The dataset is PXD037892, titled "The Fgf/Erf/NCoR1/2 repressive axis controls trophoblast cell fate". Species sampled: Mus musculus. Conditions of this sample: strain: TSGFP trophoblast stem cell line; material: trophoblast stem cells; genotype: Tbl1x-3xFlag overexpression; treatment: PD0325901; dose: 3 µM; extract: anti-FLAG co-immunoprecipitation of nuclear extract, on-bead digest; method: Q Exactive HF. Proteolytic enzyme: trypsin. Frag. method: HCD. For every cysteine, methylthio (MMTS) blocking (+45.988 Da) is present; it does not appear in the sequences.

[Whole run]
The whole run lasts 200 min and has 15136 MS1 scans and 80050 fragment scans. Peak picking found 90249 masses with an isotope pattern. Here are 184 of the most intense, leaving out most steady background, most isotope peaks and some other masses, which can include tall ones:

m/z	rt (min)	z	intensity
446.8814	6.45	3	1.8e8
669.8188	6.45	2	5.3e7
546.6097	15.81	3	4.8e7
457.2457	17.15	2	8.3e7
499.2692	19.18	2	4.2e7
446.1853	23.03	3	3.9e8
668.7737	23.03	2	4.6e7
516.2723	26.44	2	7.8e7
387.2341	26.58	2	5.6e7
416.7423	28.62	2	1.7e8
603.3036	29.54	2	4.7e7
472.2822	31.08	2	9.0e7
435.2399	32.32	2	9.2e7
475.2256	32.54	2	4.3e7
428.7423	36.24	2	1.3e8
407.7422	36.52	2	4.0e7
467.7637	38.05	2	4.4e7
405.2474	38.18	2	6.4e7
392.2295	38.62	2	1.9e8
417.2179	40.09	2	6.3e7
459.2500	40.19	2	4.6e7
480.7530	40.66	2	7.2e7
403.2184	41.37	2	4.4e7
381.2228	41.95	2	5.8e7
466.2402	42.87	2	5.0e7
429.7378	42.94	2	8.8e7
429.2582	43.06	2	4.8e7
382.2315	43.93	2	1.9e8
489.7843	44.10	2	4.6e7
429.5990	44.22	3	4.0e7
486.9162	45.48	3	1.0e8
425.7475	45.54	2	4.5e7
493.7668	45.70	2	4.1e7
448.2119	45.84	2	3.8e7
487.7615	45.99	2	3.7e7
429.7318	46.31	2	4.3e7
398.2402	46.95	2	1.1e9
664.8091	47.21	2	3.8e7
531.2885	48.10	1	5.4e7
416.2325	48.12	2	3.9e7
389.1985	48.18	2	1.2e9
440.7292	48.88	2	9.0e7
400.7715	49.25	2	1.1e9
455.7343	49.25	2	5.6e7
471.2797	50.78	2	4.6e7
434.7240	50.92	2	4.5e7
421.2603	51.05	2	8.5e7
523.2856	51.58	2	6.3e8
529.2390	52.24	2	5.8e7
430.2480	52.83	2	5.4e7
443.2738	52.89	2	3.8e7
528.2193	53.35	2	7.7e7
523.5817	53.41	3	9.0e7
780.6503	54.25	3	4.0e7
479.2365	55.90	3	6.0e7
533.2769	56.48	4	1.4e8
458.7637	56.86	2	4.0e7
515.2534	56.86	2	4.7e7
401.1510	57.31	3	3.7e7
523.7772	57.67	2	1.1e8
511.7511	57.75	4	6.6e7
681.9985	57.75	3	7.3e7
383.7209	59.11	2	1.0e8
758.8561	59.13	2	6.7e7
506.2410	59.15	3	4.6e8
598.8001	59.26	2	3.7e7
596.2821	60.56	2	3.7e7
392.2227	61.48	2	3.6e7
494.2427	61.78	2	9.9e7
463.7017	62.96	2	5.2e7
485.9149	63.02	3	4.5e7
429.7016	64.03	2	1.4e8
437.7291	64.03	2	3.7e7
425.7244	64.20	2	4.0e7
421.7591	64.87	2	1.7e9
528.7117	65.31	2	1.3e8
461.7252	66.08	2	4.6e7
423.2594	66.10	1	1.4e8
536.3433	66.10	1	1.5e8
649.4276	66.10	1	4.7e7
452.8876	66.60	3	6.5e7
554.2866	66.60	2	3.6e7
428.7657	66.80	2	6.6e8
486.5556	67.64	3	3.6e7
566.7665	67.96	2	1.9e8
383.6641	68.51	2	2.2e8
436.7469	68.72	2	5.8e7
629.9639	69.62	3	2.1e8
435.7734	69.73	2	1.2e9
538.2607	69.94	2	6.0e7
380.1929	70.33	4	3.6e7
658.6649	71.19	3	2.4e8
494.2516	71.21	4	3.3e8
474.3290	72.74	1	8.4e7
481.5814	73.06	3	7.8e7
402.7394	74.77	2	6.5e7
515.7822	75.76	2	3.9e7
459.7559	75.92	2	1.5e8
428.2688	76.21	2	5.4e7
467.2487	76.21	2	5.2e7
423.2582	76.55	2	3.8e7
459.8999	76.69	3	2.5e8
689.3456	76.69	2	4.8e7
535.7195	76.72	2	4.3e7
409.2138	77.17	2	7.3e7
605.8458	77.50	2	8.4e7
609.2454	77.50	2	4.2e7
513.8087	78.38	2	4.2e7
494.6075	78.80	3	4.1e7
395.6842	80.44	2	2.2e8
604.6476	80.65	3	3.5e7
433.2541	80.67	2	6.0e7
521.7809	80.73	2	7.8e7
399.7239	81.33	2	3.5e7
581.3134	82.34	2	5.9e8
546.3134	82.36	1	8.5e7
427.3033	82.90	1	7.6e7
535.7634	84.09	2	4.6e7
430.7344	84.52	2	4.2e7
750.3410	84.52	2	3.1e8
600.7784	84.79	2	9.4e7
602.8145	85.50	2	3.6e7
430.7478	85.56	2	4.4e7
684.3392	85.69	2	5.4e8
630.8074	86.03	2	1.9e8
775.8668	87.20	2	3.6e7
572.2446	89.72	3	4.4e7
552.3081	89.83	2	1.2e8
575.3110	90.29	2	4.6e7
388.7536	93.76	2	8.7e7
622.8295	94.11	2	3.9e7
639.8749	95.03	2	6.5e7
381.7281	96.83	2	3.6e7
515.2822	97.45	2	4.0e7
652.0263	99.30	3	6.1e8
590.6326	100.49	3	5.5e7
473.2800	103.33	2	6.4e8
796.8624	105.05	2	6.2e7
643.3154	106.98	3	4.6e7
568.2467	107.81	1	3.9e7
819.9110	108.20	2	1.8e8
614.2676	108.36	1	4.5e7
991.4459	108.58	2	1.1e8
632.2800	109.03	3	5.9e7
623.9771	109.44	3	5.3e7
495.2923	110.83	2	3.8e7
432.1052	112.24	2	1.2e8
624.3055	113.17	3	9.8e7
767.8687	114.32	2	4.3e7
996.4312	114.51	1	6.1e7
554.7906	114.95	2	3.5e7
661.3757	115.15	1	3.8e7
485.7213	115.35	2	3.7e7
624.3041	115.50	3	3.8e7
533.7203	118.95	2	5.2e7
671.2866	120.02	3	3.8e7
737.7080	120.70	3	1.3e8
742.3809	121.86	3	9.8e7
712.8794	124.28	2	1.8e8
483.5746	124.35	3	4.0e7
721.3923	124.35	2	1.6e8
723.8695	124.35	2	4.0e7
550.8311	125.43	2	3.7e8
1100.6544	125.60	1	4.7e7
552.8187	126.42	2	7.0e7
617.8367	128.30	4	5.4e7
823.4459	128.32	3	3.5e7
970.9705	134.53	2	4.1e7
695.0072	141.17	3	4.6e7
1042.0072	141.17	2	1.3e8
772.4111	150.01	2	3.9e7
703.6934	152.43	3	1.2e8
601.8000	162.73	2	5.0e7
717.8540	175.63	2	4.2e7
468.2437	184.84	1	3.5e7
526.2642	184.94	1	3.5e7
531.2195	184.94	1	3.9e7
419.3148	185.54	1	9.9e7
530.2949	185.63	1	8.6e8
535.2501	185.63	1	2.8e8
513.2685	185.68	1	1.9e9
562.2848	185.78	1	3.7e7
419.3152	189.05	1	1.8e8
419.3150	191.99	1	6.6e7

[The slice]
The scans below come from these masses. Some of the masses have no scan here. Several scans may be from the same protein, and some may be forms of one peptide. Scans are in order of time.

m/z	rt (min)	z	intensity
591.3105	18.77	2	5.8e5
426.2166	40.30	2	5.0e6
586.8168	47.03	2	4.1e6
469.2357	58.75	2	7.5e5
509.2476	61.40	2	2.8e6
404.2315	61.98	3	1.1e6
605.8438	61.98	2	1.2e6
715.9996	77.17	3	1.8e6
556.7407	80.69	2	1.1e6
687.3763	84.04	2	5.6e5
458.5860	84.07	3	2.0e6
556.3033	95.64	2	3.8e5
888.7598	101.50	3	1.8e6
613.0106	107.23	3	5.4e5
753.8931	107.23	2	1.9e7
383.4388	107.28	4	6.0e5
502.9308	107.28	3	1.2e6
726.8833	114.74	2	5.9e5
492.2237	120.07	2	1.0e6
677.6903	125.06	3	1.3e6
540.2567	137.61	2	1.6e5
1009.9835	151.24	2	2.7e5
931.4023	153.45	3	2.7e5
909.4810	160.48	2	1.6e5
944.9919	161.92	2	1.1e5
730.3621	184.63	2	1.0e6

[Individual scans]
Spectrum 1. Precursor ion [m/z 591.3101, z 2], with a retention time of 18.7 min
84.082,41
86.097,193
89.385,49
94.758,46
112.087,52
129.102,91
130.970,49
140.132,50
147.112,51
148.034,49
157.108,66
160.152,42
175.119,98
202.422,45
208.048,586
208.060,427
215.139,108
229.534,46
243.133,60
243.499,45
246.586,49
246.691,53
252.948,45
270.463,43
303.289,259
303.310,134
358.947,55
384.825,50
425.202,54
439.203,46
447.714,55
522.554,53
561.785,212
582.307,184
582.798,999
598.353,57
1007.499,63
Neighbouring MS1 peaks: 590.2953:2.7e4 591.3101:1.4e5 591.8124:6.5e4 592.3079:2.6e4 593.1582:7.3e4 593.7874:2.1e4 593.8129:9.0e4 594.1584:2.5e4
Fragment assignments: none made
Sequence: unassigned

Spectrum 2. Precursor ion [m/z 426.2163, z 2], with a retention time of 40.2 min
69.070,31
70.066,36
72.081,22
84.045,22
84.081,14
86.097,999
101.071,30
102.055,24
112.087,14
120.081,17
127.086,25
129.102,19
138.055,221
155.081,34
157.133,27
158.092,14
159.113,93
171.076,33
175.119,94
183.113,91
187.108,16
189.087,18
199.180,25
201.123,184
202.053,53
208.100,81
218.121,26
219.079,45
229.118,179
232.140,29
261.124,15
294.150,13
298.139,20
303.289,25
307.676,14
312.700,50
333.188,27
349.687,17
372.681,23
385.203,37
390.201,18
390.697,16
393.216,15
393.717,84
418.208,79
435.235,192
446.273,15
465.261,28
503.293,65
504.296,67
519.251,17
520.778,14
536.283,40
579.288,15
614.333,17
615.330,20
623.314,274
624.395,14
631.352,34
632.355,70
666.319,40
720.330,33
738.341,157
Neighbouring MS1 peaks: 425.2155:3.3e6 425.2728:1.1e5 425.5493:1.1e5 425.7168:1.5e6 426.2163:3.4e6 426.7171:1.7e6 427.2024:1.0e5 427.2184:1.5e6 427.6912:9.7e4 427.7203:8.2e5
Fragment assignments: L/I immonium at 86.097; y(5) at 623.314; y(3) at 435.235; a(2) at 201.123; b(2) at 229.118; y(6) at 738.341; y(1) at 175.119; y(3)-NH3 at 418.208; y(4) at 536.283; P immonium at 70.066; ST-H2O internal at 171.076; y(6)-H2O at 720.330; b(3)-H2O at 298.139; ST internal at 189.087; y(4)-NH3 at 519.251; PY internal at 261.124; y(1)-NH3 at 158.092; R-NH3 immonium at 112.087
Sequence: IDSTPYR (near certain, 99%)
Source protein: Small ribosomal subunit protein eS8 (Rps8, P62242)

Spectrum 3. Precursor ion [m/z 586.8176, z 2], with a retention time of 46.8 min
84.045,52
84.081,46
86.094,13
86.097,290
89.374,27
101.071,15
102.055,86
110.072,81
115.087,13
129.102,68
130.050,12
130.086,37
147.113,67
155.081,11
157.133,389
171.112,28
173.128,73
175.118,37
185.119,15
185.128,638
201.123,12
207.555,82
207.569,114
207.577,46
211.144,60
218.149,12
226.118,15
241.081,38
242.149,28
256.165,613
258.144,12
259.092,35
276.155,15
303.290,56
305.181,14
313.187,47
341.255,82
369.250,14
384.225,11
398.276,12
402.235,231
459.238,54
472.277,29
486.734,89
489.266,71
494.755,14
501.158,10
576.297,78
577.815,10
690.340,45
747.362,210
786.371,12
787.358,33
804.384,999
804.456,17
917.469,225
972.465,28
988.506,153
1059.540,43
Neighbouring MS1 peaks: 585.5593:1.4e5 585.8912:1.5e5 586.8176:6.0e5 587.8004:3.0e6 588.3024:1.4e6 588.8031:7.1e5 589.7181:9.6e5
Fragment assignments: y(7) at 804.384; b(2) at 185.128; b(3) at 256.165; a(2) at 157.133; L/I immonium at 86.097; y(8) at 917.469; y(9) at 988.506; E immonium at 102.055; a(4) at 341.255; y(8) 2+ at 459.238; E-H2O immonium at 84.045; AIQ internal at 313.187; y(10) at 1059.540; y(1) at 175.118; y(7)-NH3 at 787.358; IQ internal at 242.149; Q immonium at 101.071; y(9) 2+ at 494.755; b(4) at 369.250; y(7)-H2O at 786.371; AAIQ internal at 384.225; parent-H2O 2+ at 577.815
Sequence: LAAIQESGVER (likely, 80%)
Source protein: Proteasome subunit beta type-6 (Psmb6, Q60692), if the peptide is right

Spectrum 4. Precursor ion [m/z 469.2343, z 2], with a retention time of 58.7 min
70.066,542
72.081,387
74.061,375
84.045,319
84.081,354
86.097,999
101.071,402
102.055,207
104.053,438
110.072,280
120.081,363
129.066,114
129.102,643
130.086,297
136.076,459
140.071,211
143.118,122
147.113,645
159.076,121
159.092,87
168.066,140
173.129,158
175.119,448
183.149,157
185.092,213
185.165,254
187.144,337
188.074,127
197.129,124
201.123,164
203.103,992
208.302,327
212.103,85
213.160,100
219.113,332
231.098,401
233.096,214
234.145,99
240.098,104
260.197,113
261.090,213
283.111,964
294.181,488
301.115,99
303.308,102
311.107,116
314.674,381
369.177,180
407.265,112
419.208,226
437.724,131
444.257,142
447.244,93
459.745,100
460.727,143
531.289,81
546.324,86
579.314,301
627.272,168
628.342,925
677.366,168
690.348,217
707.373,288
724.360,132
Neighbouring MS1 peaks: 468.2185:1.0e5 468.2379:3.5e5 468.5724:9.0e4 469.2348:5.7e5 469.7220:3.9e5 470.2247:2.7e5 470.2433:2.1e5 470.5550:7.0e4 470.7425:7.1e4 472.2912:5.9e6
Fragment assignments: L/I immonium at 86.097; a(2) at 203.103; y(1) at 147.113; y(1)-H2O at 129.102; y(2) at 294.181; Q immonium at 101.071; b(2) at 231.098; a(1) at 74.061; F immonium at 120.081; K-NH3 immonium at 84.081; E-H2O immonium at 84.045; y(5) at 579.314; y(1)-NH3 at 130.086; y(6) at 707.373; y(6)-NH3 at 690.348; E immonium at 102.055; parent-NH3 2+ at 460.727; y(3) at 407.265; QGD internal at 301.115
Sequence: TEQGDIFK (near certain, 99%)
Source protein: Splicing factor 3B subunit 3 (Sf3b3, Q921M3)

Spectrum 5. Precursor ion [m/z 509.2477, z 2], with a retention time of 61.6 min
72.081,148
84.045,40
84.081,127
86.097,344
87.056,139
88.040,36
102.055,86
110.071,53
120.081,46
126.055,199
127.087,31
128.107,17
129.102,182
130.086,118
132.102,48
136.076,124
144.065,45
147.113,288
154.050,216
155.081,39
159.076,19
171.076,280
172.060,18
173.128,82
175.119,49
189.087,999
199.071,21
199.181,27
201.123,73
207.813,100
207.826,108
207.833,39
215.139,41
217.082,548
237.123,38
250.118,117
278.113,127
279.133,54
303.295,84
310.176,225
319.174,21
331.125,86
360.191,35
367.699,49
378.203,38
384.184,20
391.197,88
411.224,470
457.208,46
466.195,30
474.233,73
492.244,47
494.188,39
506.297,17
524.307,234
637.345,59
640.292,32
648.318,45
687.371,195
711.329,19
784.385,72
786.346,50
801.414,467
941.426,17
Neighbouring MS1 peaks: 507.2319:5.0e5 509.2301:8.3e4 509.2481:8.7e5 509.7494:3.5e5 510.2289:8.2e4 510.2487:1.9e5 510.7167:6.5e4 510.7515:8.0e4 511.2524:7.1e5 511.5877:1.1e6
Fragment assignments: a(2) at 189.087; b(2) at 217.082; y(3) at 411.224; y(6) at 801.414; L/I immonium at 86.097; y(1) at 147.113; y(4) at 524.307; y(2) at 310.176; y(5) at 687.371; y(1)-H2O at 129.102; N immonium at 87.056; K-NH3 immonium at 84.081; NY internal at 278.113; Y immonium at 136.076; y(1)-NH3 at 130.086; NY-CO internal at 250.118; NYI internal at 391.197; b(3) at 331.125; E immonium at 102.055; y(6)-NH3 at 784.385; NYIT internal at 492.244; IT internal at 215.139; E-H2O immonium at 84.045; b(4) at 494.188; YIT internal at 378.203; YIT-H2O internal at 360.191; a(4) at 466.195; b(2)-H2O at 199.071; y(4)-H2O at 506.297
Sequence: SENYITYK (near certain, 99%)
Source protein: Splicing factor 3B subunit 3 (Sf3b3, Q921M3)

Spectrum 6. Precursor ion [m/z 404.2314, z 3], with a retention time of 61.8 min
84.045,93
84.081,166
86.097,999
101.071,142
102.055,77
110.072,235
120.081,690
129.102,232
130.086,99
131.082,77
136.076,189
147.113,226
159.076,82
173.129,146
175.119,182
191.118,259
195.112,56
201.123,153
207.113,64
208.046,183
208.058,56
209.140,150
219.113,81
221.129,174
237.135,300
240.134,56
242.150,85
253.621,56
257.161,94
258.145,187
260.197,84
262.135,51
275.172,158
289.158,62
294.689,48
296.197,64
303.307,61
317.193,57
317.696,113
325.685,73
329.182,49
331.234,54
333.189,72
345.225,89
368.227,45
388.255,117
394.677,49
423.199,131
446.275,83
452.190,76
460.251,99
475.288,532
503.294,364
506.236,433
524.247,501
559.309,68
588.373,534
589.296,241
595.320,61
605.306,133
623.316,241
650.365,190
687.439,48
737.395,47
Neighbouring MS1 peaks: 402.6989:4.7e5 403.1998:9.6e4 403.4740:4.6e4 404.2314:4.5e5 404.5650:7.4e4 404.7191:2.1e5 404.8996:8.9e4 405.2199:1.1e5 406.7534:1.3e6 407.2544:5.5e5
Fragment assignments: L/I immonium at 86.097; y(5) at 588.373; y(4) at 475.288; b(5) at 524.247; b(5)-H2O at 506.236; b(2) at 237.135; b(6) at 623.316; H immonium at 110.072; y(1)-H2O at 129.102; y(1) at 147.113; y(2)-NH3 at 258.145; K-NH3 immonium at 84.081; y(2) at 275.172; TV internal at 201.123; a(2) at 209.140; TV-CO internal at 173.129; Q immonium at 101.071; b(6)-H2O at 605.306; b(4) at 423.199; y(3) at 388.255; y(1)-NH3 at 130.086; y(2)-H2O at 257.161; E-H2O immonium at 84.045; LQ internal at 242.150; E immonium at 102.055; a(6) at 595.320; b(5)-H2O 2+ at 253.621; SLQ internal at 329.182; y(5) 2+ at 294.689; y(6) at 687.439
Sequence: HVGETVLSLQK (near certain, 99%)
Source protein: Splicing factor 3B subunit 3 (Sf3b3, Q921M3)

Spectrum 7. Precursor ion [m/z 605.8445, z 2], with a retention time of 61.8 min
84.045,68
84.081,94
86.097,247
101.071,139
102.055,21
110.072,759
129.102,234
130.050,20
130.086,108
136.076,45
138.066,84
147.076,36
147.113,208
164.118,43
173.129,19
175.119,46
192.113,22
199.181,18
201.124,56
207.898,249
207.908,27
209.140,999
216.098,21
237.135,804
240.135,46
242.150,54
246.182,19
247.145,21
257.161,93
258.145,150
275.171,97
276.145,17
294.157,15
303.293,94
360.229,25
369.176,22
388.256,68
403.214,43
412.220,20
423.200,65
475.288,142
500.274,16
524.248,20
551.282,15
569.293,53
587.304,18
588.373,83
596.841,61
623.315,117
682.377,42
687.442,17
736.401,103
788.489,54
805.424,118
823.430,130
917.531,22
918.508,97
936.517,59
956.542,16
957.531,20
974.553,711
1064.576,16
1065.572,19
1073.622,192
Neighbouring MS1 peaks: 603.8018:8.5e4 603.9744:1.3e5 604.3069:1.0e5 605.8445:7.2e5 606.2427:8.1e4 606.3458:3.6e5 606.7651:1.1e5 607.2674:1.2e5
The same neutral mass as scan 6, at another charge and at about the same time. Recurring here: that scan's b(5), b(6), y(1), y(2), y(3), y(4), y(5) and y(6).
Fragment assignments: a(2) at 209.140; b(2) at 237.135; H immonium at 110.072; y(9) at 974.553; L/I immonium at 86.097; y(1)-H2O at 129.102; y(1) at 147.113; y(10) at 1073.622; y(2)-NH3 at 258.145; y(4) at 475.288; Q immonium at 101.071; b(8) at 823.430; b(8)-H2O at 805.424; b(6) at 623.315; y(1)-NH3 at 130.086; b(7) at 736.401; b(9)-H2O at 918.508; y(2) at 275.171; K-NH3 immonium at 84.081; y(2)-H2O at 257.161; y(5) at 588.373; E-H2O immonium at 84.045; y(3) at 388.256; b(4) at 423.200; parent-H2O 2+ at 596.841; b(9) at 936.517; TV internal at 201.124; LQ internal at 242.150; y(7) at 788.489; b(8)-H2O 2+ at 403.214; y(8) at 917.531; E immonium at 102.055; b(8) 2+ at 412.220; b(5) at 524.248; y(9)-NH3 at 957.531; b(10) 13C at 1065.572; TV-CO internal at 173.129; y(6) at 687.442; b(3)-H2O at 276.145; y(9)-H2O at 956.542; b(10) at 1064.576; b(3) at 294.157
Sequence: HVGETVLSLQK (near certain, 99%)
Source protein: Splicing factor 3B subunit 3 (Sf3b3, Q921M3)

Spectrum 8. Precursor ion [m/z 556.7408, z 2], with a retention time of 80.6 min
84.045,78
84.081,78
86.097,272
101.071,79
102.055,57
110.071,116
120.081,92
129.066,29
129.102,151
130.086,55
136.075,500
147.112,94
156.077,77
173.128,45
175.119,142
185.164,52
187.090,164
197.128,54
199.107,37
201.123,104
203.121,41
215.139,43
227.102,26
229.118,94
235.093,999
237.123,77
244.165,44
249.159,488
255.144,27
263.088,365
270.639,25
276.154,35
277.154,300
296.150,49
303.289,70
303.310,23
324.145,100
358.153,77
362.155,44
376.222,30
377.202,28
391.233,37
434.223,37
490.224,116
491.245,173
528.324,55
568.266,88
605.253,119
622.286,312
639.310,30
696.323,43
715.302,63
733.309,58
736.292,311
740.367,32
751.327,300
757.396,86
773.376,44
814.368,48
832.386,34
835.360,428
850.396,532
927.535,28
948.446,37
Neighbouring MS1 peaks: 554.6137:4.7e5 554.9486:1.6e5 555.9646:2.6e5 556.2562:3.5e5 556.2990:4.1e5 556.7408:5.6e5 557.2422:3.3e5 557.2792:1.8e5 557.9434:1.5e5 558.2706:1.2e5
Fragment assignments: a(2) at 235.093; y(8) at 850.396; b(2) at 263.088; y(6) at 622.286; y(7) at 751.327; L/I immonium at 86.097; y(5) at 491.245; y(1)-H2O at 129.102; y(6)-NH3 at 605.253; VE-CO internal at 201.123; VE internal at 229.118; y(1) at 147.112; E-H2O immonium at 84.045; K-NH3 immonium at 84.081; y(5)-H2O 2+ at 237.123; y(7)-H2O at 733.309; E immonium at 102.055; y(1)-NH3 at 130.086; b(3) at 362.155; y(4) at 434.223; y(2) at 276.154; y(8)-H2O at 832.386; y(3) at 377.202
Sequence: CIVEMGGTEK (near certain, 99%)
Source protein: Splicing factor 3B subunit 3 (Sf3b3, Q921M3)

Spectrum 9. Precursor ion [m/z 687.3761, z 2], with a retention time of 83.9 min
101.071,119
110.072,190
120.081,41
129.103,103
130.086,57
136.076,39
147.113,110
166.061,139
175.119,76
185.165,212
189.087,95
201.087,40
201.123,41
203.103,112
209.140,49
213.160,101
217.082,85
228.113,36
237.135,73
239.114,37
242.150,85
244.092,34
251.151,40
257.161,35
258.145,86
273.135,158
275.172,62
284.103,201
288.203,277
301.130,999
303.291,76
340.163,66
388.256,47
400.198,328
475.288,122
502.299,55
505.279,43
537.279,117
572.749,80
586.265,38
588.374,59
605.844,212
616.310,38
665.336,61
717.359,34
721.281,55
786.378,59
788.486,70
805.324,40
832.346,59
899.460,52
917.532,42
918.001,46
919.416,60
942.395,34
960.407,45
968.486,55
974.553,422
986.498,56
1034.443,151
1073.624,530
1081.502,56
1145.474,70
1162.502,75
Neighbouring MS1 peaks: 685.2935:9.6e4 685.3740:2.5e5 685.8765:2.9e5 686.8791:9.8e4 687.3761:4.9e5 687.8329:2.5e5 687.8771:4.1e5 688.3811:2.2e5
Relative to scan 7, this peptide measures about 163.06 Da heavier. Shared peaks include scan 7's y(2), y(3), y(4), y(5), y(7), y(8), y(9) and y(10). Shifted by that mass: that scan's b(2) to 400.198 (b(3) here), b(4) to 586.265 (b(5) here), b(6) to 786.378 (b(7) here), b(7) to 899.460 (b(8) here), b(8) to 986.498 (b(9) here).
Fragment assignments: b(2) at 301.130; y(10) at 1073.624; y(9) at 974.553; b(3) at 400.198; y(11) 2+ at 605.844; VL-CO internal at 185.165; H immonium at 110.072; a(2) at 273.135; y(4) at 475.288; Q immonium at 101.071; y(1) at 147.113; y(1)-H2O at 129.103; VL internal at 213.160; y(2)-NH3 at 258.145; LQ internal at 242.150; HV internal at 237.135; y(7) at 788.486; y(2) at 275.172; b(7) at 786.378; y(5) at 588.374; y(1)-NH3 at 130.086; b(9) at 986.498; b(9)-H2O at 968.486; b(8) at 899.460; HV-CO internal at 209.140; y(3) at 388.256; y(8) at 917.532; TV internal at 201.123; Y immonium at 136.076; b(5) at 586.265; y(2)-H2O at 257.161
Sequence: YHVGETVLSLQK (near certain, 99%)
Source protein: Splicing factor 3B subunit 3 (Sf3b3, Q921M3)

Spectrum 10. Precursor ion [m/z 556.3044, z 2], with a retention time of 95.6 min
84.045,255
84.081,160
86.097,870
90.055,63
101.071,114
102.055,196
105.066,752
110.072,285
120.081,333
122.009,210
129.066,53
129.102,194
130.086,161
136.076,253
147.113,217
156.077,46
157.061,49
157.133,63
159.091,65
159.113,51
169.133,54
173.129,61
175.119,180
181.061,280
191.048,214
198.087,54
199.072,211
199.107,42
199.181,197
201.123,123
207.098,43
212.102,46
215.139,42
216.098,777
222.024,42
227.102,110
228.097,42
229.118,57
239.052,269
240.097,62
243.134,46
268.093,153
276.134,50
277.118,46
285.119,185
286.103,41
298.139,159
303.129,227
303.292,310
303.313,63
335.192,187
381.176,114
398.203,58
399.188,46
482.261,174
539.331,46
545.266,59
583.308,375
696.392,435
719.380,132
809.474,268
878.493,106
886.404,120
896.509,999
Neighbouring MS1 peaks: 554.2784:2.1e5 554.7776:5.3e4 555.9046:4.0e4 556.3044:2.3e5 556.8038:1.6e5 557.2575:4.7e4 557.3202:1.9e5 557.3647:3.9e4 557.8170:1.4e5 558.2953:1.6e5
Fragment assignments: y(8) at 896.509; L/I immonium at 86.097; b(2) at 216.098; y(6) at 696.392; y(5) at 583.308; F immonium at 120.081; y(7) at 809.474; Q-NH3 immonium at 84.045; b(3) at 303.129; y(1) at 147.113; b(2)-NH3 at 199.072; y(1)-H2O at 129.102; y(3) at 335.192; b(3)-H2O at 285.119; y(4) at 482.261; y(1)-NH3 at 130.086; K-NH3 immonium at 84.081; SL internal at 201.123; Q immonium at 101.071; y(8)-H2O at 878.493; SL-CO internal at 173.129; b(4)-H2O at 398.203; b(2)-H2O at 198.087; b(4)-NH3 at 399.188; LT internal at 215.139; b(3)-NH3 at 286.103
Sequence: SQSLLTFSTK (near certain, 99%)
Source protein: WD repeat-containing protein 75 (Wdr75, Q3U821)

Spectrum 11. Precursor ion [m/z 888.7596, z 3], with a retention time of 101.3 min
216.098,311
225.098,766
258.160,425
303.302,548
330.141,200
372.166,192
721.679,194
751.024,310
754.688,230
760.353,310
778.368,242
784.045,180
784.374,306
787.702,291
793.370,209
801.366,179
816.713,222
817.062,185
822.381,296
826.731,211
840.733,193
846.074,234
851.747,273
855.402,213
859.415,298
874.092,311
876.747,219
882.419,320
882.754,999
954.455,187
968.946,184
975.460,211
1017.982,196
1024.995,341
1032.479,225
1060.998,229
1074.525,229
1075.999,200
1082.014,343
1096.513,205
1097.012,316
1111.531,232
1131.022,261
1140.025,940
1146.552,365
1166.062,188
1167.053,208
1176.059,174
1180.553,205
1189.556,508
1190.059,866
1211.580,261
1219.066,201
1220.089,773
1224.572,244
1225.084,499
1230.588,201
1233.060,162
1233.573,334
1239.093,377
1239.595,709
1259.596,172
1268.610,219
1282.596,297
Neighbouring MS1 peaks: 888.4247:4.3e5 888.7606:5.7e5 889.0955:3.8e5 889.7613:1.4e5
Fragment assignments: none made
Sequence: unknown

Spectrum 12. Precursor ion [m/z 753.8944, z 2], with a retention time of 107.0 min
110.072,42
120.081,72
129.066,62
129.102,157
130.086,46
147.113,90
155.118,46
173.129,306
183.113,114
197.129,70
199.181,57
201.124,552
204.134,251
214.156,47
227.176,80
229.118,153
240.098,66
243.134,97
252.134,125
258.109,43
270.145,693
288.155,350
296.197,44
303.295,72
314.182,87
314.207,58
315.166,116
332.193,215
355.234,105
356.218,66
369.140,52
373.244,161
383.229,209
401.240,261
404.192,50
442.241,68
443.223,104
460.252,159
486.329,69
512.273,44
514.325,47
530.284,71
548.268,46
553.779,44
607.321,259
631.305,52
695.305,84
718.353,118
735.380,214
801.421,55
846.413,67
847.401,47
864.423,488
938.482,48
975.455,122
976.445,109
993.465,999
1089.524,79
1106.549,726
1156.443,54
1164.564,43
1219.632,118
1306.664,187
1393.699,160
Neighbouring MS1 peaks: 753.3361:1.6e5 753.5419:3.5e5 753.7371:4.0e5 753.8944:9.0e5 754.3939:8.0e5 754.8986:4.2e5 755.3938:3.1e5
Fragment assignments: y(8) at 993.465; y(9) at 1106.549; b(3)-H2O at 270.145; b(2) at 201.124; y(7) at 864.423; b(3) at 288.155; a(2) at 173.129; b(4) at 401.240; y(5) at 607.321; y(2) at 204.134; y(3) at 332.193; y(6) at 735.380; b(4)-H2O at 383.229; y(11) at 1306.664; a(4) at 373.244; y(12) at 1393.699; y(4) at 460.252; y(1)-H2O at 129.102; y(8)-H2O at 975.455; y(6)-NH3 at 718.353; y(10) at 1219.632; y(3)-NH3 at 315.166; b(2)-H2O at 183.113; y(8)-NH3 at 976.445; y(4)-NH3 at 443.223; LE internal at 243.134; y(1) at 147.113; y(3)-H2O at 314.182; LL internal at 227.176; y(9)-NH3 at 1089.524; F immonium at 120.081; a(5) at 486.329; y(4)-H2O at 442.241; y(7)-H2O at 846.413; EQ-H2O internal at 240.098; LLE internal at 356.218; SLL internal at 314.207; LL-CO internal at 199.181; QFQ internal at 404.192; y(7)-NH3 at 847.401; b(5) at 514.325; y(1)-NH3 at 130.086; SLL-H2O internal at 296.197; y(9) 2+ at 553.779; EQ internal at 258.109
Sequence: ISSLLEEQFQQGK (near certain, 99%)
Source protein: Small ribosomal subunit protein eS8 (Rps8, P62242)

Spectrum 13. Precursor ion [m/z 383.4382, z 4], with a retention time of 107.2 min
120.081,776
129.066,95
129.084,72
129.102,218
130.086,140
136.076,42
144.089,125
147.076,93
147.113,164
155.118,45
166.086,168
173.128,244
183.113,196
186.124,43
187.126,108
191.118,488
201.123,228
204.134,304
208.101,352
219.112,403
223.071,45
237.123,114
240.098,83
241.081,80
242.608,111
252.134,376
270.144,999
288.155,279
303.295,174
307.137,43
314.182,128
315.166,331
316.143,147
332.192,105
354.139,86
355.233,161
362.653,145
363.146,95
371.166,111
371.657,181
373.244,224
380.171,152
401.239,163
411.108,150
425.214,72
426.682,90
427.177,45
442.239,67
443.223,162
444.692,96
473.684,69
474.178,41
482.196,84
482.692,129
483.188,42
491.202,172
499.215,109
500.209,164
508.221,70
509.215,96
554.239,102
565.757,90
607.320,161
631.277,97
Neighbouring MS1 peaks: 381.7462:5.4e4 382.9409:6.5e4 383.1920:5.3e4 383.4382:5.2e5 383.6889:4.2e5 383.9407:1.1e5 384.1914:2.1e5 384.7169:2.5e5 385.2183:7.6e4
Fragment assignments: none made
Sequence: unknown

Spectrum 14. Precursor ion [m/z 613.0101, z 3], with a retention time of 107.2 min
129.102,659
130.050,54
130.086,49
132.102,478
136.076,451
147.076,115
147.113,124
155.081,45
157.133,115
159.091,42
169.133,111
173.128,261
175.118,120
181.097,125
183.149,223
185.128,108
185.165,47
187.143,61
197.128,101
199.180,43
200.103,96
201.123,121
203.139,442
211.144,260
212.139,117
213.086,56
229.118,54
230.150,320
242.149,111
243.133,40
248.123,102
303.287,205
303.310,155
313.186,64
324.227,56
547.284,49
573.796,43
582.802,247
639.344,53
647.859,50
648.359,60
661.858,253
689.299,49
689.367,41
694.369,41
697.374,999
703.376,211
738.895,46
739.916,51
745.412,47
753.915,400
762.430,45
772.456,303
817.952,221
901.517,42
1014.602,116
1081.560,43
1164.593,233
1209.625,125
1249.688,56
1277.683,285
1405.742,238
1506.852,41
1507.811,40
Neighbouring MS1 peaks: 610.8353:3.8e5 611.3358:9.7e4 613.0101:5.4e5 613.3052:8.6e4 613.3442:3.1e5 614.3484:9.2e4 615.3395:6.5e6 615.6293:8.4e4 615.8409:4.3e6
Fragment assignments: b(13) 2+ at 697.374; y(1) at 132.102; y(2) at 203.139; b(14) 2+ at 753.915; b(2) at 230.150; b(12) 2+ at 661.858; b(15) 2+ at 817.952; b(2)-H2O at 212.139; y(2)-H2O at 185.128; y(3)-H2O at 313.186
Sequence: TKPVTGNLRPEEALQAL (very likely, 90%)
Source protein: Cytoplasmic dynein 1 heavy chain 1 (Dync1h1, Q9JHU4)

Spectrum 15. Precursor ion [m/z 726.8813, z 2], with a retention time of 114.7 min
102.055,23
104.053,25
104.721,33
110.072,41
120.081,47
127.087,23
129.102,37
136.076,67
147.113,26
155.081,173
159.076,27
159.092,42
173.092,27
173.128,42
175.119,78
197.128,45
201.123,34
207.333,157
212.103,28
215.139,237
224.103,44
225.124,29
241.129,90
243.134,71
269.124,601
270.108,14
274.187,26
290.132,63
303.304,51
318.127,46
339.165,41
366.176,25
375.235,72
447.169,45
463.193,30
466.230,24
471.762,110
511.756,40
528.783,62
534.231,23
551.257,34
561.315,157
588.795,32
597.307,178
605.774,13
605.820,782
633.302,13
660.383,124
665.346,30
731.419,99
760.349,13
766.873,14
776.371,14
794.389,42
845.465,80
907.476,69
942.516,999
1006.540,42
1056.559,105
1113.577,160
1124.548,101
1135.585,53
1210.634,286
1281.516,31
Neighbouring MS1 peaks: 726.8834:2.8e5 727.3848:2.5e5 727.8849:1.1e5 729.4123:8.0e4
Fragment assignments: y(8) at 942.516; y(11) 2+ at 605.820; PGN internal at 269.124; y(11) at 1210.634; a(2) at 215.139; y(11)-NH3 2+ at 597.307; PG internal at 155.081; y(10) at 1113.577; y(4) at 561.315; y(5) at 660.383; y(8) 2+ at 471.762; y(9) at 1056.559; y(6) at 731.419; y(7) at 845.465; y(1) at 175.119; y(3) at 375.235; b(2) at 243.134; y(9) 2+ at 528.783; TV-CO internal at 173.128; W immonium at 159.092; PGNPNA internal at 551.257; TV internal at 201.123; b(2)-H2O at 225.124; NP internal at 212.103; y(2) at 274.187; PGNP internal at 366.176; a(1) at 102.055; PG-CO internal at 127.087
Sequence: ELPGNPNAVWTVR (near certain, 99%)
Source protein: Splicing factor 3B subunit 3 (Sf3b3, Q921M3)

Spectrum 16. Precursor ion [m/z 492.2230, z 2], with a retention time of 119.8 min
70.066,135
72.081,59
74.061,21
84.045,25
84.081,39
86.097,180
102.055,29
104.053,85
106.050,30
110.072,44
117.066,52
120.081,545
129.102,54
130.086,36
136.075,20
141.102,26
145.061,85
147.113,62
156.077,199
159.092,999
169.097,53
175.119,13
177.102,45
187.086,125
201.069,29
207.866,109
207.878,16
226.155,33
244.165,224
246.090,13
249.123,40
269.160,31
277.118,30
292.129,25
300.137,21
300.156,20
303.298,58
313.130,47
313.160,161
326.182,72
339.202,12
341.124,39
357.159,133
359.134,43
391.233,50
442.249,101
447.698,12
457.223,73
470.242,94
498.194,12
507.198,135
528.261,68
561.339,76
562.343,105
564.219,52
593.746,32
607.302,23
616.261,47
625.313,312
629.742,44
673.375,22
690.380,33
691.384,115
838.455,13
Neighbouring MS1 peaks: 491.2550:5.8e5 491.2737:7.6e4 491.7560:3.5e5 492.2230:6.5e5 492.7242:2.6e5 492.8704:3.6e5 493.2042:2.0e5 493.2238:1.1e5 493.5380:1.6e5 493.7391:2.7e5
Fragment assignments: none made
Sequence: not identified

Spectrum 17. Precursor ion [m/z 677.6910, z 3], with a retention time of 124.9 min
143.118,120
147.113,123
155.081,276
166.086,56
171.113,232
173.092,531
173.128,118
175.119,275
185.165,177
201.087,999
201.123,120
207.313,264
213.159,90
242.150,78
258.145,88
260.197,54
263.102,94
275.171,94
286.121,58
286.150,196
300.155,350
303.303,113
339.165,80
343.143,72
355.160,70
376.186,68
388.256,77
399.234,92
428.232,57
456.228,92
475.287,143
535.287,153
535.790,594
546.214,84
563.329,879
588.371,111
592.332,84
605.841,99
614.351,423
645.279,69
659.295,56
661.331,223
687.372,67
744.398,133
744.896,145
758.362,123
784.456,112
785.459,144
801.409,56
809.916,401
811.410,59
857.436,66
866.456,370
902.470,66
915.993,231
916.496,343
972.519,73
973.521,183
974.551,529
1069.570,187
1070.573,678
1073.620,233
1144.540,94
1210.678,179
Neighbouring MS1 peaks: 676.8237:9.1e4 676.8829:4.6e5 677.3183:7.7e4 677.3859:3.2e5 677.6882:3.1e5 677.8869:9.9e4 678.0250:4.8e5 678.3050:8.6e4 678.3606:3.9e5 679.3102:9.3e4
Against scan 9, this peptide measures about 657.31 Da heavier. The peaks in common include that scan's y(1), y(2), y(3), y(4), y(5), y(9), y(10) and y(11) 2+.
Fragment assignments: b(2) at 201.087; a(2) at 173.092; y(9) at 974.551; y(14) 2+ at 809.916; y(15) 2+ at 866.456; b(3) at 300.155; y(16) 2+ 13C at 916.496; y(10) at 1073.620; y(16) 2+ at 915.993; y(11) at 1210.678; y(13) 2+ 13C at 744.896; y(4) at 475.287; y(13) 2+ at 744.398; y(1) at 147.113; y(5) at 588.371; y(11) 2+ at 605.841; y(2) at 275.171; y(2)-NH3 at 258.145; MNYH internal at 546.214; y(3) at 388.256; y(12) 2+ at 687.372; y(14)-NH3 2+ at 801.409
Sequence: AEVIMNYHVGETVLSLQK (near certain, 99%)
Source protein: Splicing factor 3B subunit 3 (Sf3b3, Q921M3)

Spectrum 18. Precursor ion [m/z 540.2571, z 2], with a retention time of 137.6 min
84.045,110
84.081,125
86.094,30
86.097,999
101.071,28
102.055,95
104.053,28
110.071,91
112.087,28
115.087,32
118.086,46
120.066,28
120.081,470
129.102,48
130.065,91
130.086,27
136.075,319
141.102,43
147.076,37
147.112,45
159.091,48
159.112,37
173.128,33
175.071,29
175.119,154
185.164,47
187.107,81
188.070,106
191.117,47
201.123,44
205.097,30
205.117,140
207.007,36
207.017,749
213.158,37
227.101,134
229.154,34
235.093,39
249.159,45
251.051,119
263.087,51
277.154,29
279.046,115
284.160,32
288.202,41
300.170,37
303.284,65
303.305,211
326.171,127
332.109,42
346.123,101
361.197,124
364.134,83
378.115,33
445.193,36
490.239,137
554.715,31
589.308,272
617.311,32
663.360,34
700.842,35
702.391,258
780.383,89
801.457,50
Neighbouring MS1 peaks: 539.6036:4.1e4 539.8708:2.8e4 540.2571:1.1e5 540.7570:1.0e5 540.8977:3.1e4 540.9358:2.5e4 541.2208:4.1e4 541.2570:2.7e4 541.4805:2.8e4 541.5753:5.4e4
Fragment assignments: L/I immonium at 86.097; y(4) at 589.308; y(5) at 702.391; y(1) at 175.119; y(3) at 490.239; y(2) at 361.197; a(2) at 251.051; b(2) at 279.046; E-H2O immonium at 84.045; a(1) at 102.055; y(6) at 801.457; W immonium at 159.091; b(3) at 378.115; R-NH3 immonium at 112.087
Sequence: ECVLVEWR (very likely, 90%)
Source protein: WD repeat-containing protein 75 (Wdr75, Q3U821)

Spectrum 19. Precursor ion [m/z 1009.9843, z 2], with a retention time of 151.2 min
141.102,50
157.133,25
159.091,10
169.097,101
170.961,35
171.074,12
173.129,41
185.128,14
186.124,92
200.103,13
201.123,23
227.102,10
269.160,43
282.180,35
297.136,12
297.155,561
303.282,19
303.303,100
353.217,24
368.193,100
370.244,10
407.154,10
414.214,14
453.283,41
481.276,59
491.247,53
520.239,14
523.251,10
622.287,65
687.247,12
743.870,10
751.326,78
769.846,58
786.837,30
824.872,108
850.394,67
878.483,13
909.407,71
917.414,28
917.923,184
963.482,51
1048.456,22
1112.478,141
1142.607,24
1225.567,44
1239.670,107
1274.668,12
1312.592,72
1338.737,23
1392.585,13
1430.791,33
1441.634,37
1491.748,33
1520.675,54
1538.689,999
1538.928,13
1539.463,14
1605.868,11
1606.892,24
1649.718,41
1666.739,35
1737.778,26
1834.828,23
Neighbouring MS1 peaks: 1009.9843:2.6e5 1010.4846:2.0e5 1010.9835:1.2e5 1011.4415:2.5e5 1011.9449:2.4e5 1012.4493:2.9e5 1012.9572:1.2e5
Against scan 8, the neutral mass is about 906.49 Da heavier. The peaks in common include scan 8's y(5), y(6), y(7) and y(8).
Fragment assignments: y(14) at 1538.689; PAQ internal at 297.155; y(17) 2+ at 917.923; y(10) at 1112.478; y(15)-H2O 2+ at 824.872; PA internal at 169.097; y(7) at 751.326; y(12) at 1312.592; y(17)-NH3 2+ at 909.407; y(8) at 850.394; y(6) at 622.287; b(5) at 481.276; y(14) 2+ at 769.846; y(14)-H2O at 1520.675; y(5) at 491.247; y(9) at 963.482; PA-CO internal at 141.102; y(11) at 1225.567; a(5) at 453.283; y(15)-NH3 at 1649.718; SL-CO internal at 173.129; y(13) at 1441.634; b(3) at 282.180; y(15) at 1666.739; y(16) at 1737.778; a(2) at 157.133; b(4) at 353.217; y(17) at 1834.828; SL internal at 201.123; b(2) at 185.128; AQ internal at 200.103; PE internal at 227.102; PAQPE internal at 523.251
Sequence: ALPAQPESLCIVEMGGTEK (near certain, 99%)
Source protein: Splicing factor 3B subunit 3 (Sf3b3, Q921M3)

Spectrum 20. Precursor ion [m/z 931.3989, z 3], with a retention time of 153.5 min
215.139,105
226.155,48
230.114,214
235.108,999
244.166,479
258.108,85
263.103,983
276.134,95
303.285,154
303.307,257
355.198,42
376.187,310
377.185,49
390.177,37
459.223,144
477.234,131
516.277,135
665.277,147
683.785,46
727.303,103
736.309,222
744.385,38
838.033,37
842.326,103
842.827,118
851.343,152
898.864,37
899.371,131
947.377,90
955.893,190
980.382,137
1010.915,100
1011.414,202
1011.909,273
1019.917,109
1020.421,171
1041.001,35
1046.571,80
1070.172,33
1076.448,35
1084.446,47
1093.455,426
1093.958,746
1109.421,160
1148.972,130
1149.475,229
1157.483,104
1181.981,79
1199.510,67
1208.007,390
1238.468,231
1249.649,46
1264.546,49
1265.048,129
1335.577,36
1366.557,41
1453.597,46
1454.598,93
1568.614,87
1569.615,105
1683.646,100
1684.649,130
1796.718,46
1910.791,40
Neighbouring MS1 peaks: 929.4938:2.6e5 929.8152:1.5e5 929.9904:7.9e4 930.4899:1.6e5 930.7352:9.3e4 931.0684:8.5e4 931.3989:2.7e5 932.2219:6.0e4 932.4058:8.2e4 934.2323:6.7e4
Fragment assignments: a(2) at 235.108; b(2) at 263.103; y(19) 2+ 13C at 1093.958; y(2) at 244.166; y(19) 2+ at 1093.455; y(21) 2+ at 1208.007; b(3) at 376.187; y(18)-NH3 2+ 13C at 1011.909; y(11) at 1238.468; y(20)-NH3 2+ 13C at 1149.475; y(7) at 736.309; TQ internal at 230.114; y(18)-NH3 2+ at 1011.414; y(17) 2+ at 955.893; y(18) 2+ 13C at 1020.421; y(10) at 1109.421; y(8) at 851.343; y(6) at 665.277; b(4)-H2O at 459.223; y(9) at 980.382; y(5) at 516.277; b(4) at 477.234; y(16) 2+ 13C at 899.371; y(15) 13C at 1684.649; y(20)-NH3 2+ at 1148.972; y(22) 2+ 13C at 1265.048; y(15) 2+ 13C at 842.827; y(18) 2+ at 1019.917; LT internal at 215.139; y(14) 13C at 1569.615; y(20) 2+ at 1157.483; y(15) 2+ at 842.326; y(13) 2+ at 727.303; y(18)-H2O 2+ at 1010.915; y(15) at 1683.646; QF internal at 276.134; y(13) 13C at 1454.598; y(17)-NH3 2+ at 947.377; y(14) at 1568.614; y(22) 2+ at 1264.546; TQF internal at 377.185; y(2)-H2O at 226.155; y(19)-H2O 2+ at 1084.446; y(16) at 1796.718; y(13) at 1453.597; y(12) 2+ at 683.785; y(3)-NH3 at 355.198; y(12) at 1366.557; y(17) at 1910.791; y(16) 2+ at 898.864; FQN internal at 390.177
Sequence: DFLTQFQNLDDSKEEEDACGSQPK selected as M+2 (near certain, 99%)
Source protein: Isoform 2 of Origin recognition complex subunit 3 (Orc3, Q9JK30-2)

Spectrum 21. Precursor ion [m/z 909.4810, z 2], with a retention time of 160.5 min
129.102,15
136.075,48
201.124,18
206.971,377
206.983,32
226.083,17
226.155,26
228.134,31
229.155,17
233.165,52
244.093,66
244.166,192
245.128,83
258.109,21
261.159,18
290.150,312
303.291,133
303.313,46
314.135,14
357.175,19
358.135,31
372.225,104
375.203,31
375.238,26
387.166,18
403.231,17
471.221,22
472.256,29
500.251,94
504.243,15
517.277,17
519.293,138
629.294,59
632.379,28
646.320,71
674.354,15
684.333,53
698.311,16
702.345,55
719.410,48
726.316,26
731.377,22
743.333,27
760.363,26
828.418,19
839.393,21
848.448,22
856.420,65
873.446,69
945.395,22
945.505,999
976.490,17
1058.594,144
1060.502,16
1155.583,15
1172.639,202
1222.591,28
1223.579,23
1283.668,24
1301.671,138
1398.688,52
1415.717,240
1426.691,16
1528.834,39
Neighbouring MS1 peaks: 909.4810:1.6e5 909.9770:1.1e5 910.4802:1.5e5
Fragment assignments: y(9) at 945.505; b(3) at 290.150; y(13) at 1415.717; y(11) at 1172.639; y(2) at 244.166; y(10) at 1058.594; y(12) at 1301.671; y(5) at 519.293; y(4) at 372.225; b(5)-NH3 at 500.251; b(6) at 646.320; b(8) at 873.446; NE internal at 244.093; b(8)-NH3 at 856.420; b(6)-NH3 at 629.294; y(13)-NH3 at 1398.688; FL-CO internal at 233.165; y(7) at 719.410; FLN internal at 375.203; LN internal at 228.134; NEN internal at 358.135; y(6) at 632.379; b(7)-NH3 at 743.333; a(4) at 375.238; b(7) at 760.363; y(2)-H2O at 226.155; y(12)-H2O at 1283.668; y(8) at 848.448; LNEN internal at 471.221; LNE internal at 357.175; SI internal at 201.124; FL internal at 261.159; b(4) at 403.231; b(5) at 517.277; NE-H2O internal at 226.083; y(1)-H2O at 129.102; FLNE internal at 504.243; PES internal at 314.135
Sequence: AAFLNENLPESIFGAPK (very likely, 90%)
Source protein: Splicing factor 3B subunit 3 (Sf3b3, Q921M3)

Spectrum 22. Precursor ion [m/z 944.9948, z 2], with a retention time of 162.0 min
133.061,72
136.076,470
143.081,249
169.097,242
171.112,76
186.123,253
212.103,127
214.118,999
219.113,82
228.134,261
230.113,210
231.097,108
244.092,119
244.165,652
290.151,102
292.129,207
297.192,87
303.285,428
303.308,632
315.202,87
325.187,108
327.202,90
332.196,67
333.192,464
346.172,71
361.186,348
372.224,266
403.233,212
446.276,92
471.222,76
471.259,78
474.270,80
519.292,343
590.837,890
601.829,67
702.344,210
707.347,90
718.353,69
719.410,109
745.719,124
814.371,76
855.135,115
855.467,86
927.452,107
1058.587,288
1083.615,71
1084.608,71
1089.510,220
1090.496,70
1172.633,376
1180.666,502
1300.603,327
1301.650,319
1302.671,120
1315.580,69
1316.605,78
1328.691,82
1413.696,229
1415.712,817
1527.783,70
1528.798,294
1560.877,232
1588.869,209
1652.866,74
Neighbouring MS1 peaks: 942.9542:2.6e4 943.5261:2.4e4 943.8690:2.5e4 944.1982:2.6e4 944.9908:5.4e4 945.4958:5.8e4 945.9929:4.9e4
Compared with scan 21, this peptide measures about 71.03 Da heavier. The peaks in common include scan 21's y(2), y(4), y(5), y(7), y(10), y(11) and y(13). Shifted by that mass: scan 21's b(3) to 361.186 (b(4) here), b(4) to 474.270 (b(5) here).
Fragment assignments: b(3) at 214.118; y(13) at 1415.712; y(2) at 244.165; a(4) at 333.192; y(11) at 1172.633; b(4) at 361.186; y(5) at 519.292; y(14) at 1528.798; y(10) at 1058.587; y(4) at 372.224; a(3) at 186.123; b(2) at 143.081; AAFL internal at 403.233; y(7) at 719.410; NLP internal at 325.187; b(9)-NH3 at 927.452; AAF internal at 290.151; a(5) at 446.276; y(3)-H2O at 297.192; y(3) at 315.202; b(5) at 474.270; LNEN internal at 471.222; b(8)-NH3 at 814.371; AFL internal at 332.196
Sequence: AAAFLNENLPESIFGAPK (near certain, 99%)
Source protein: Splicing factor 3B subunit 3 (Sf3b3, Q921M3)

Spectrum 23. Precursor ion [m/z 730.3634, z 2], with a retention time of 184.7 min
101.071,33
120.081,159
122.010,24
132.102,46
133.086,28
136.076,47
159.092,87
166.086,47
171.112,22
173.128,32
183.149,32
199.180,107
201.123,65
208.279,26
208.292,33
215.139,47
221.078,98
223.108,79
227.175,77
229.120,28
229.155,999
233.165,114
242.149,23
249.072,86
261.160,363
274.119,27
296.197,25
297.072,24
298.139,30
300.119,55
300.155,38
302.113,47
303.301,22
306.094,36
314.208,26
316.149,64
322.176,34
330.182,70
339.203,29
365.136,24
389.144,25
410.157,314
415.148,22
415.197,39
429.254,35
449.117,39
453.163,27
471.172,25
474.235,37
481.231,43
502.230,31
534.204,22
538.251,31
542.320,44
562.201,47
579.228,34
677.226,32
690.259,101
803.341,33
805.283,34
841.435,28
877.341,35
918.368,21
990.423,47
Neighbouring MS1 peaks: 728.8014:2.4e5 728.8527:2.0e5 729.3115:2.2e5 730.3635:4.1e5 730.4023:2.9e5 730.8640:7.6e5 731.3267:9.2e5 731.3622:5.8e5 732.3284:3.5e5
Fragment assignments: y(2) at 229.155; a(2) at 199.180; PSDCLQ internal at 690.259; b(2) at 227.175; SLD internal at 316.149; DPS internal at 300.119; b(9) at 990.423; PSDCL internal at 562.201; y(1) at 132.102; b(5) at 542.320; PSDC internal at 449.117; y(7)-H2O at 803.341; Q immonium at 101.071; SLD-H2O internal at 298.139; y(3)-H2O at 339.203; b(8) at 841.435; b(3) at 314.208; b(3)-H2O at 296.197; DPSD internal at 415.148
Sequence: IISLDPSDCLQPL (near certain, 99%)
Source protein: Splicing factor 3B subunit 3 (Sf3b3, Q921M3)

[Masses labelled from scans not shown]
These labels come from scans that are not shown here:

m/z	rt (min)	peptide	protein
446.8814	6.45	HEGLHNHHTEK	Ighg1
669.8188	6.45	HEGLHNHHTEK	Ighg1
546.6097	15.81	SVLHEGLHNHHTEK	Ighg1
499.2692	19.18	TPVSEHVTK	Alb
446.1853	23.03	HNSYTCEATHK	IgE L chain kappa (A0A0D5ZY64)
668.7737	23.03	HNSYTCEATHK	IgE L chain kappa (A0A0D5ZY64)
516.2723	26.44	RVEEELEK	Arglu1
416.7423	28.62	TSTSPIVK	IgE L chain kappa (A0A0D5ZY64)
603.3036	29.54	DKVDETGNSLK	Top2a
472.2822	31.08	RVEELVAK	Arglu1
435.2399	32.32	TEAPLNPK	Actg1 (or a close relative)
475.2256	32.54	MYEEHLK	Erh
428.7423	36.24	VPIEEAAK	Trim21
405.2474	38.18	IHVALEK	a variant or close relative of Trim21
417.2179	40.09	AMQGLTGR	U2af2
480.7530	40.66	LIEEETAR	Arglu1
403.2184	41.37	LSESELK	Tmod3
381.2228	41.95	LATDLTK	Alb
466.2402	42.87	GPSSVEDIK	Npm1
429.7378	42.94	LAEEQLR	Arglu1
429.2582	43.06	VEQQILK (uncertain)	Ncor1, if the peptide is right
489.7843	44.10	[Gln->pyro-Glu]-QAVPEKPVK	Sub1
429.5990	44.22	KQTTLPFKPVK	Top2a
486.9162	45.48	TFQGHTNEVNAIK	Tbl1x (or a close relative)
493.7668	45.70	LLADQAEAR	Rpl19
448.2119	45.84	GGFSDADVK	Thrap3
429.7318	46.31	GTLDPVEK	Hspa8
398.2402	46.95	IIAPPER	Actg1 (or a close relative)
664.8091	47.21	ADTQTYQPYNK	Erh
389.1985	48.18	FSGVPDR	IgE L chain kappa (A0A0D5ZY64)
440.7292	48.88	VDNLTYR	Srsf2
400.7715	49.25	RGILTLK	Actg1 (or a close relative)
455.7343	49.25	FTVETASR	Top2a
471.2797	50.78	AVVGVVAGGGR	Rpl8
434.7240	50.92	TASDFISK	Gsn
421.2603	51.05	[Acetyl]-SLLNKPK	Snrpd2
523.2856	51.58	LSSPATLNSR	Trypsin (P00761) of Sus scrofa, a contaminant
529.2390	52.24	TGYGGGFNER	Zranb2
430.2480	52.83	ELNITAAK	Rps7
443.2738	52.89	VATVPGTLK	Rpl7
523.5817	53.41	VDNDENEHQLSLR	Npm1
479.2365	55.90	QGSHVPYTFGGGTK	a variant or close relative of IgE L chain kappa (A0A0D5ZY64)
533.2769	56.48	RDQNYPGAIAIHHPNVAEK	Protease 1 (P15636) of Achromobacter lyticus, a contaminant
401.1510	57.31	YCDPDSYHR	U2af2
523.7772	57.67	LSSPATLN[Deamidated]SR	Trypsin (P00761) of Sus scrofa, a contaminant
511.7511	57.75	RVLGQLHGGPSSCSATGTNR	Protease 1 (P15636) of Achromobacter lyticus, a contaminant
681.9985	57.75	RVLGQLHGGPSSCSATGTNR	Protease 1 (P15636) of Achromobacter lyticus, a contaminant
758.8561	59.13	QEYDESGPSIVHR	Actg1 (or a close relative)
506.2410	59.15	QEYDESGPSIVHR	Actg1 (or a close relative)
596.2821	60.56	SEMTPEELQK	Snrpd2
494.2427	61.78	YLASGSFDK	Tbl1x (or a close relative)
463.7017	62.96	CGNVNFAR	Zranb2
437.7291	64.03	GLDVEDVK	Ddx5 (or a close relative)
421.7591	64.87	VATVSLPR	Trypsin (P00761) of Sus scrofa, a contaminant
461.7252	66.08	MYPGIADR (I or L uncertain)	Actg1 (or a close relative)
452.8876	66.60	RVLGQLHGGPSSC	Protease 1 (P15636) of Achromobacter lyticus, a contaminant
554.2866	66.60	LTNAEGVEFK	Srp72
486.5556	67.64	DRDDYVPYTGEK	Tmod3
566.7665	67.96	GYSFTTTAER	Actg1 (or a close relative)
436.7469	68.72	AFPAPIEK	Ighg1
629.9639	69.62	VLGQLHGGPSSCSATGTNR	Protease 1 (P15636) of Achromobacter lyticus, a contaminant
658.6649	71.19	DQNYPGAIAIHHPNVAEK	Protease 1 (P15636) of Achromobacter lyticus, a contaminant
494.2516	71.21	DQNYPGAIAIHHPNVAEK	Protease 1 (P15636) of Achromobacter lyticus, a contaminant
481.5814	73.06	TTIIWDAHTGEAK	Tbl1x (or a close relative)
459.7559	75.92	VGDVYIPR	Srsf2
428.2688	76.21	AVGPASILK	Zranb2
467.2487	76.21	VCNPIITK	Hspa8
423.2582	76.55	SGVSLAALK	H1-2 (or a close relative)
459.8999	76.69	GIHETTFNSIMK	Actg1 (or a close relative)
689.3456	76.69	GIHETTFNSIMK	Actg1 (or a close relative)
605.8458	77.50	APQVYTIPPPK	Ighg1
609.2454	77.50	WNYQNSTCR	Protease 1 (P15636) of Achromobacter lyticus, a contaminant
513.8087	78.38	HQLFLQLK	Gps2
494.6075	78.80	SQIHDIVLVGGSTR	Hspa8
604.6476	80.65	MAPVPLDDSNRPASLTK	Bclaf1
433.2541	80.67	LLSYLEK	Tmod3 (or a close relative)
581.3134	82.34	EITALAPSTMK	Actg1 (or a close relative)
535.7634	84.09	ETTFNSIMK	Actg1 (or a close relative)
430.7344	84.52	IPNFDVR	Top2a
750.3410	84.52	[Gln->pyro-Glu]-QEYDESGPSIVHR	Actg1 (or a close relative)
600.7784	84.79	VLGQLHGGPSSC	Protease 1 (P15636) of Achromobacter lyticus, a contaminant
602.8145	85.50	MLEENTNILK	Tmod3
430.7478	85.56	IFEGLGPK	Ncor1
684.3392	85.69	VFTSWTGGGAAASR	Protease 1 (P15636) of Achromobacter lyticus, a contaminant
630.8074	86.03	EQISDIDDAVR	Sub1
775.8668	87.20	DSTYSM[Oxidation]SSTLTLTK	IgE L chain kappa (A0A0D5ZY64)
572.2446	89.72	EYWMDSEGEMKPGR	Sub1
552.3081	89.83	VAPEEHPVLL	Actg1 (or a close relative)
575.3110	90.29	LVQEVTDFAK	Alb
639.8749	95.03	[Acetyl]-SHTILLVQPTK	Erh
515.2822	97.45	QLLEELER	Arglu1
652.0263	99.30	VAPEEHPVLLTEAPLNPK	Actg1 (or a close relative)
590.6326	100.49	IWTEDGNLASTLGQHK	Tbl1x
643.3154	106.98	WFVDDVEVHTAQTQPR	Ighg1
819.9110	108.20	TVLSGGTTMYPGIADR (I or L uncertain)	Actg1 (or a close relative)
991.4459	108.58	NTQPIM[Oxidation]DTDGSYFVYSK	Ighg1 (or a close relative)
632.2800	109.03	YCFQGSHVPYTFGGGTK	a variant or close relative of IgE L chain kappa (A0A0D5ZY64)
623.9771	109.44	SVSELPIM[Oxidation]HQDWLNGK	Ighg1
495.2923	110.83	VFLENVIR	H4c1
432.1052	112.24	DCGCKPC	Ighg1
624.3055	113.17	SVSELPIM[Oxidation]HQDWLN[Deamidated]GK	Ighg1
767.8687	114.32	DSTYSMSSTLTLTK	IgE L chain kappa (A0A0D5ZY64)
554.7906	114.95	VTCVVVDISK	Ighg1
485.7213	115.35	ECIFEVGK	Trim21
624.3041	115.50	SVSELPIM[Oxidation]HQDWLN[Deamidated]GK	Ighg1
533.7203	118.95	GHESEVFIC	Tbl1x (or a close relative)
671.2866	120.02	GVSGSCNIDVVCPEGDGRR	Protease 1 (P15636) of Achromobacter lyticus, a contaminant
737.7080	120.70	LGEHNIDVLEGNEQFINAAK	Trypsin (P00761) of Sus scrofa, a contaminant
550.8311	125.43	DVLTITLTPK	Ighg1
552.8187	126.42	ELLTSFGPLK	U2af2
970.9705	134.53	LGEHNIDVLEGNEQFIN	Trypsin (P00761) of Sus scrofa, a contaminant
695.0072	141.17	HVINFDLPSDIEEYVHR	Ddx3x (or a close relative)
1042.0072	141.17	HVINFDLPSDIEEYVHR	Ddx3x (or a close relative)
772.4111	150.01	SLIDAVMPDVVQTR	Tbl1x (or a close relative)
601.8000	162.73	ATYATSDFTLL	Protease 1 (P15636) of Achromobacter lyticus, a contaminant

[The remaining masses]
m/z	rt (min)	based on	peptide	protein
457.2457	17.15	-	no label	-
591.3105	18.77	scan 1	no label	-
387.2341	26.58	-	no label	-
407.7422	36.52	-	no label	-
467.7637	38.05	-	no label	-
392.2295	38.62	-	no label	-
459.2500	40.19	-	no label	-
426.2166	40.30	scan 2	IDSTPYR	Rps8
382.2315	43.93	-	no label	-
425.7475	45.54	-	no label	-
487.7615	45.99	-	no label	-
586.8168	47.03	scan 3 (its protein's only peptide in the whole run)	LAAIQESGVER (uncertain)	Psmb6, if the peptide is right (rests on one peptide)
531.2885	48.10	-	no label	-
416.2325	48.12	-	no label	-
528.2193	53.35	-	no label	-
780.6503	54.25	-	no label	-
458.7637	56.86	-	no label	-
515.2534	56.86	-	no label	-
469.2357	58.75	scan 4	TEQGDIFK	Sf3b3
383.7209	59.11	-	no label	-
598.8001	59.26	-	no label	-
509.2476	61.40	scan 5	SENYITYK	Sf3b3
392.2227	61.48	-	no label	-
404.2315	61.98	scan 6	HVGETVLSLQK	Sf3b3
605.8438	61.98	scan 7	HVGETVLSLQK	Sf3b3
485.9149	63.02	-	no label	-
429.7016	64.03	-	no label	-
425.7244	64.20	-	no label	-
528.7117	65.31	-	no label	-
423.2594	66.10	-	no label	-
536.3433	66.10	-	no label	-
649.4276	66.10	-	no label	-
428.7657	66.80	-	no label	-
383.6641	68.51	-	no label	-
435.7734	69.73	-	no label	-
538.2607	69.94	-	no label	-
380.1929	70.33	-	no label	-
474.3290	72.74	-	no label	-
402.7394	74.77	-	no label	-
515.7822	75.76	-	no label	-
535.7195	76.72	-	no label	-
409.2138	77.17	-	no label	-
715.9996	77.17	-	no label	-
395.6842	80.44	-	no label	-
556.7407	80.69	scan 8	CIVEMGGTEK	Sf3b3
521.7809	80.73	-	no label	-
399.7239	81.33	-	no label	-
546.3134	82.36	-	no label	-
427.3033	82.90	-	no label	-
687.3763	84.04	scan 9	YHVGETVLSLQK	Sf3b3
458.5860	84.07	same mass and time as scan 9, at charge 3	YHVGETVLSLQK	Sf3b3
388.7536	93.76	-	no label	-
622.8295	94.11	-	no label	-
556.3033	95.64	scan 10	SQSLLTFSTK	Wdr75
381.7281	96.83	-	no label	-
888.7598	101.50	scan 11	no label	-
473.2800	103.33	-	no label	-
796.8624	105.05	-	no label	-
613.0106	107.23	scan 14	TKPVTGNLRPEEALQAL	Dync1h1
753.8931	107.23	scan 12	ISSLLEEQFQQGK	Rps8
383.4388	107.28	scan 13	no label	-
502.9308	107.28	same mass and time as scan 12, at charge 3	ISSLLEEQFQQGK	Rps8
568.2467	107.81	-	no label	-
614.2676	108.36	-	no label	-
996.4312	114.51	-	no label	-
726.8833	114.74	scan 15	ELPGNPNAVWTVR	Sf3b3
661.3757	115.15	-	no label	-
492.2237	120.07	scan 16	no label	-
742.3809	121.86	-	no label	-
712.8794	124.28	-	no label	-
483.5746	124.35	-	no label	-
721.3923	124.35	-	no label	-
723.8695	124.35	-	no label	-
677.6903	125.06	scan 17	AEVIMNYHVGETVLSLQK	Sf3b3
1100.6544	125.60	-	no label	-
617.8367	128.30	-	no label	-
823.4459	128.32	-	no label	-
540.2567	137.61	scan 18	ECVLVEWR	Wdr75
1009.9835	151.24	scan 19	ALPAQPESLCIVEMGGTEK	Sf3b3
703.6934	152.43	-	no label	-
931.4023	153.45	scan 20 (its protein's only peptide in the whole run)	DFLTQFQNLDDSKEEEDACGSQPK selected as M+2	Orc3 (rests on one peptide)
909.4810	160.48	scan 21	AAFLNENLPESIFGAPK	Sf3b3
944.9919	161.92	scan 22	AAAFLNENLPESIFGAPK	Sf3b3
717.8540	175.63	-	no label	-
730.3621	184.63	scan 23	IISLDPSDCLQPL	Sf3b3
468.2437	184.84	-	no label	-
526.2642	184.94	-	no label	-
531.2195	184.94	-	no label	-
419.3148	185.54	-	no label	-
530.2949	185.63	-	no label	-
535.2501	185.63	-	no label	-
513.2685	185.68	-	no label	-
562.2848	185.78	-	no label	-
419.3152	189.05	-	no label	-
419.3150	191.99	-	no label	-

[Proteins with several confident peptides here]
- Scans 2 and 12: 2 peptides of Small ribosomal subunit protein eS8 (Rps8, P62242). These scans cover residues 104-110 and 158-170 of its 208 residues.
- Scans 4, 5, 6, 7, 8, 9, 15, 17, 19, 21, 22 and 23: 11 peptides of Splicing factor 3B subunit 3 (Sf3b3, Q921M3). These scans cover residues 252-259, 305-312, 451-463, 616-628, 632-650, 839-856 and 1089-1106 of its 1217 residues.
- Scans 10 and 18: 2 peptides of WD repeat-containing protein 75 (Wdr75, Q3U821). These scans cover residues 268-275 and 661-670 of its 830 residues.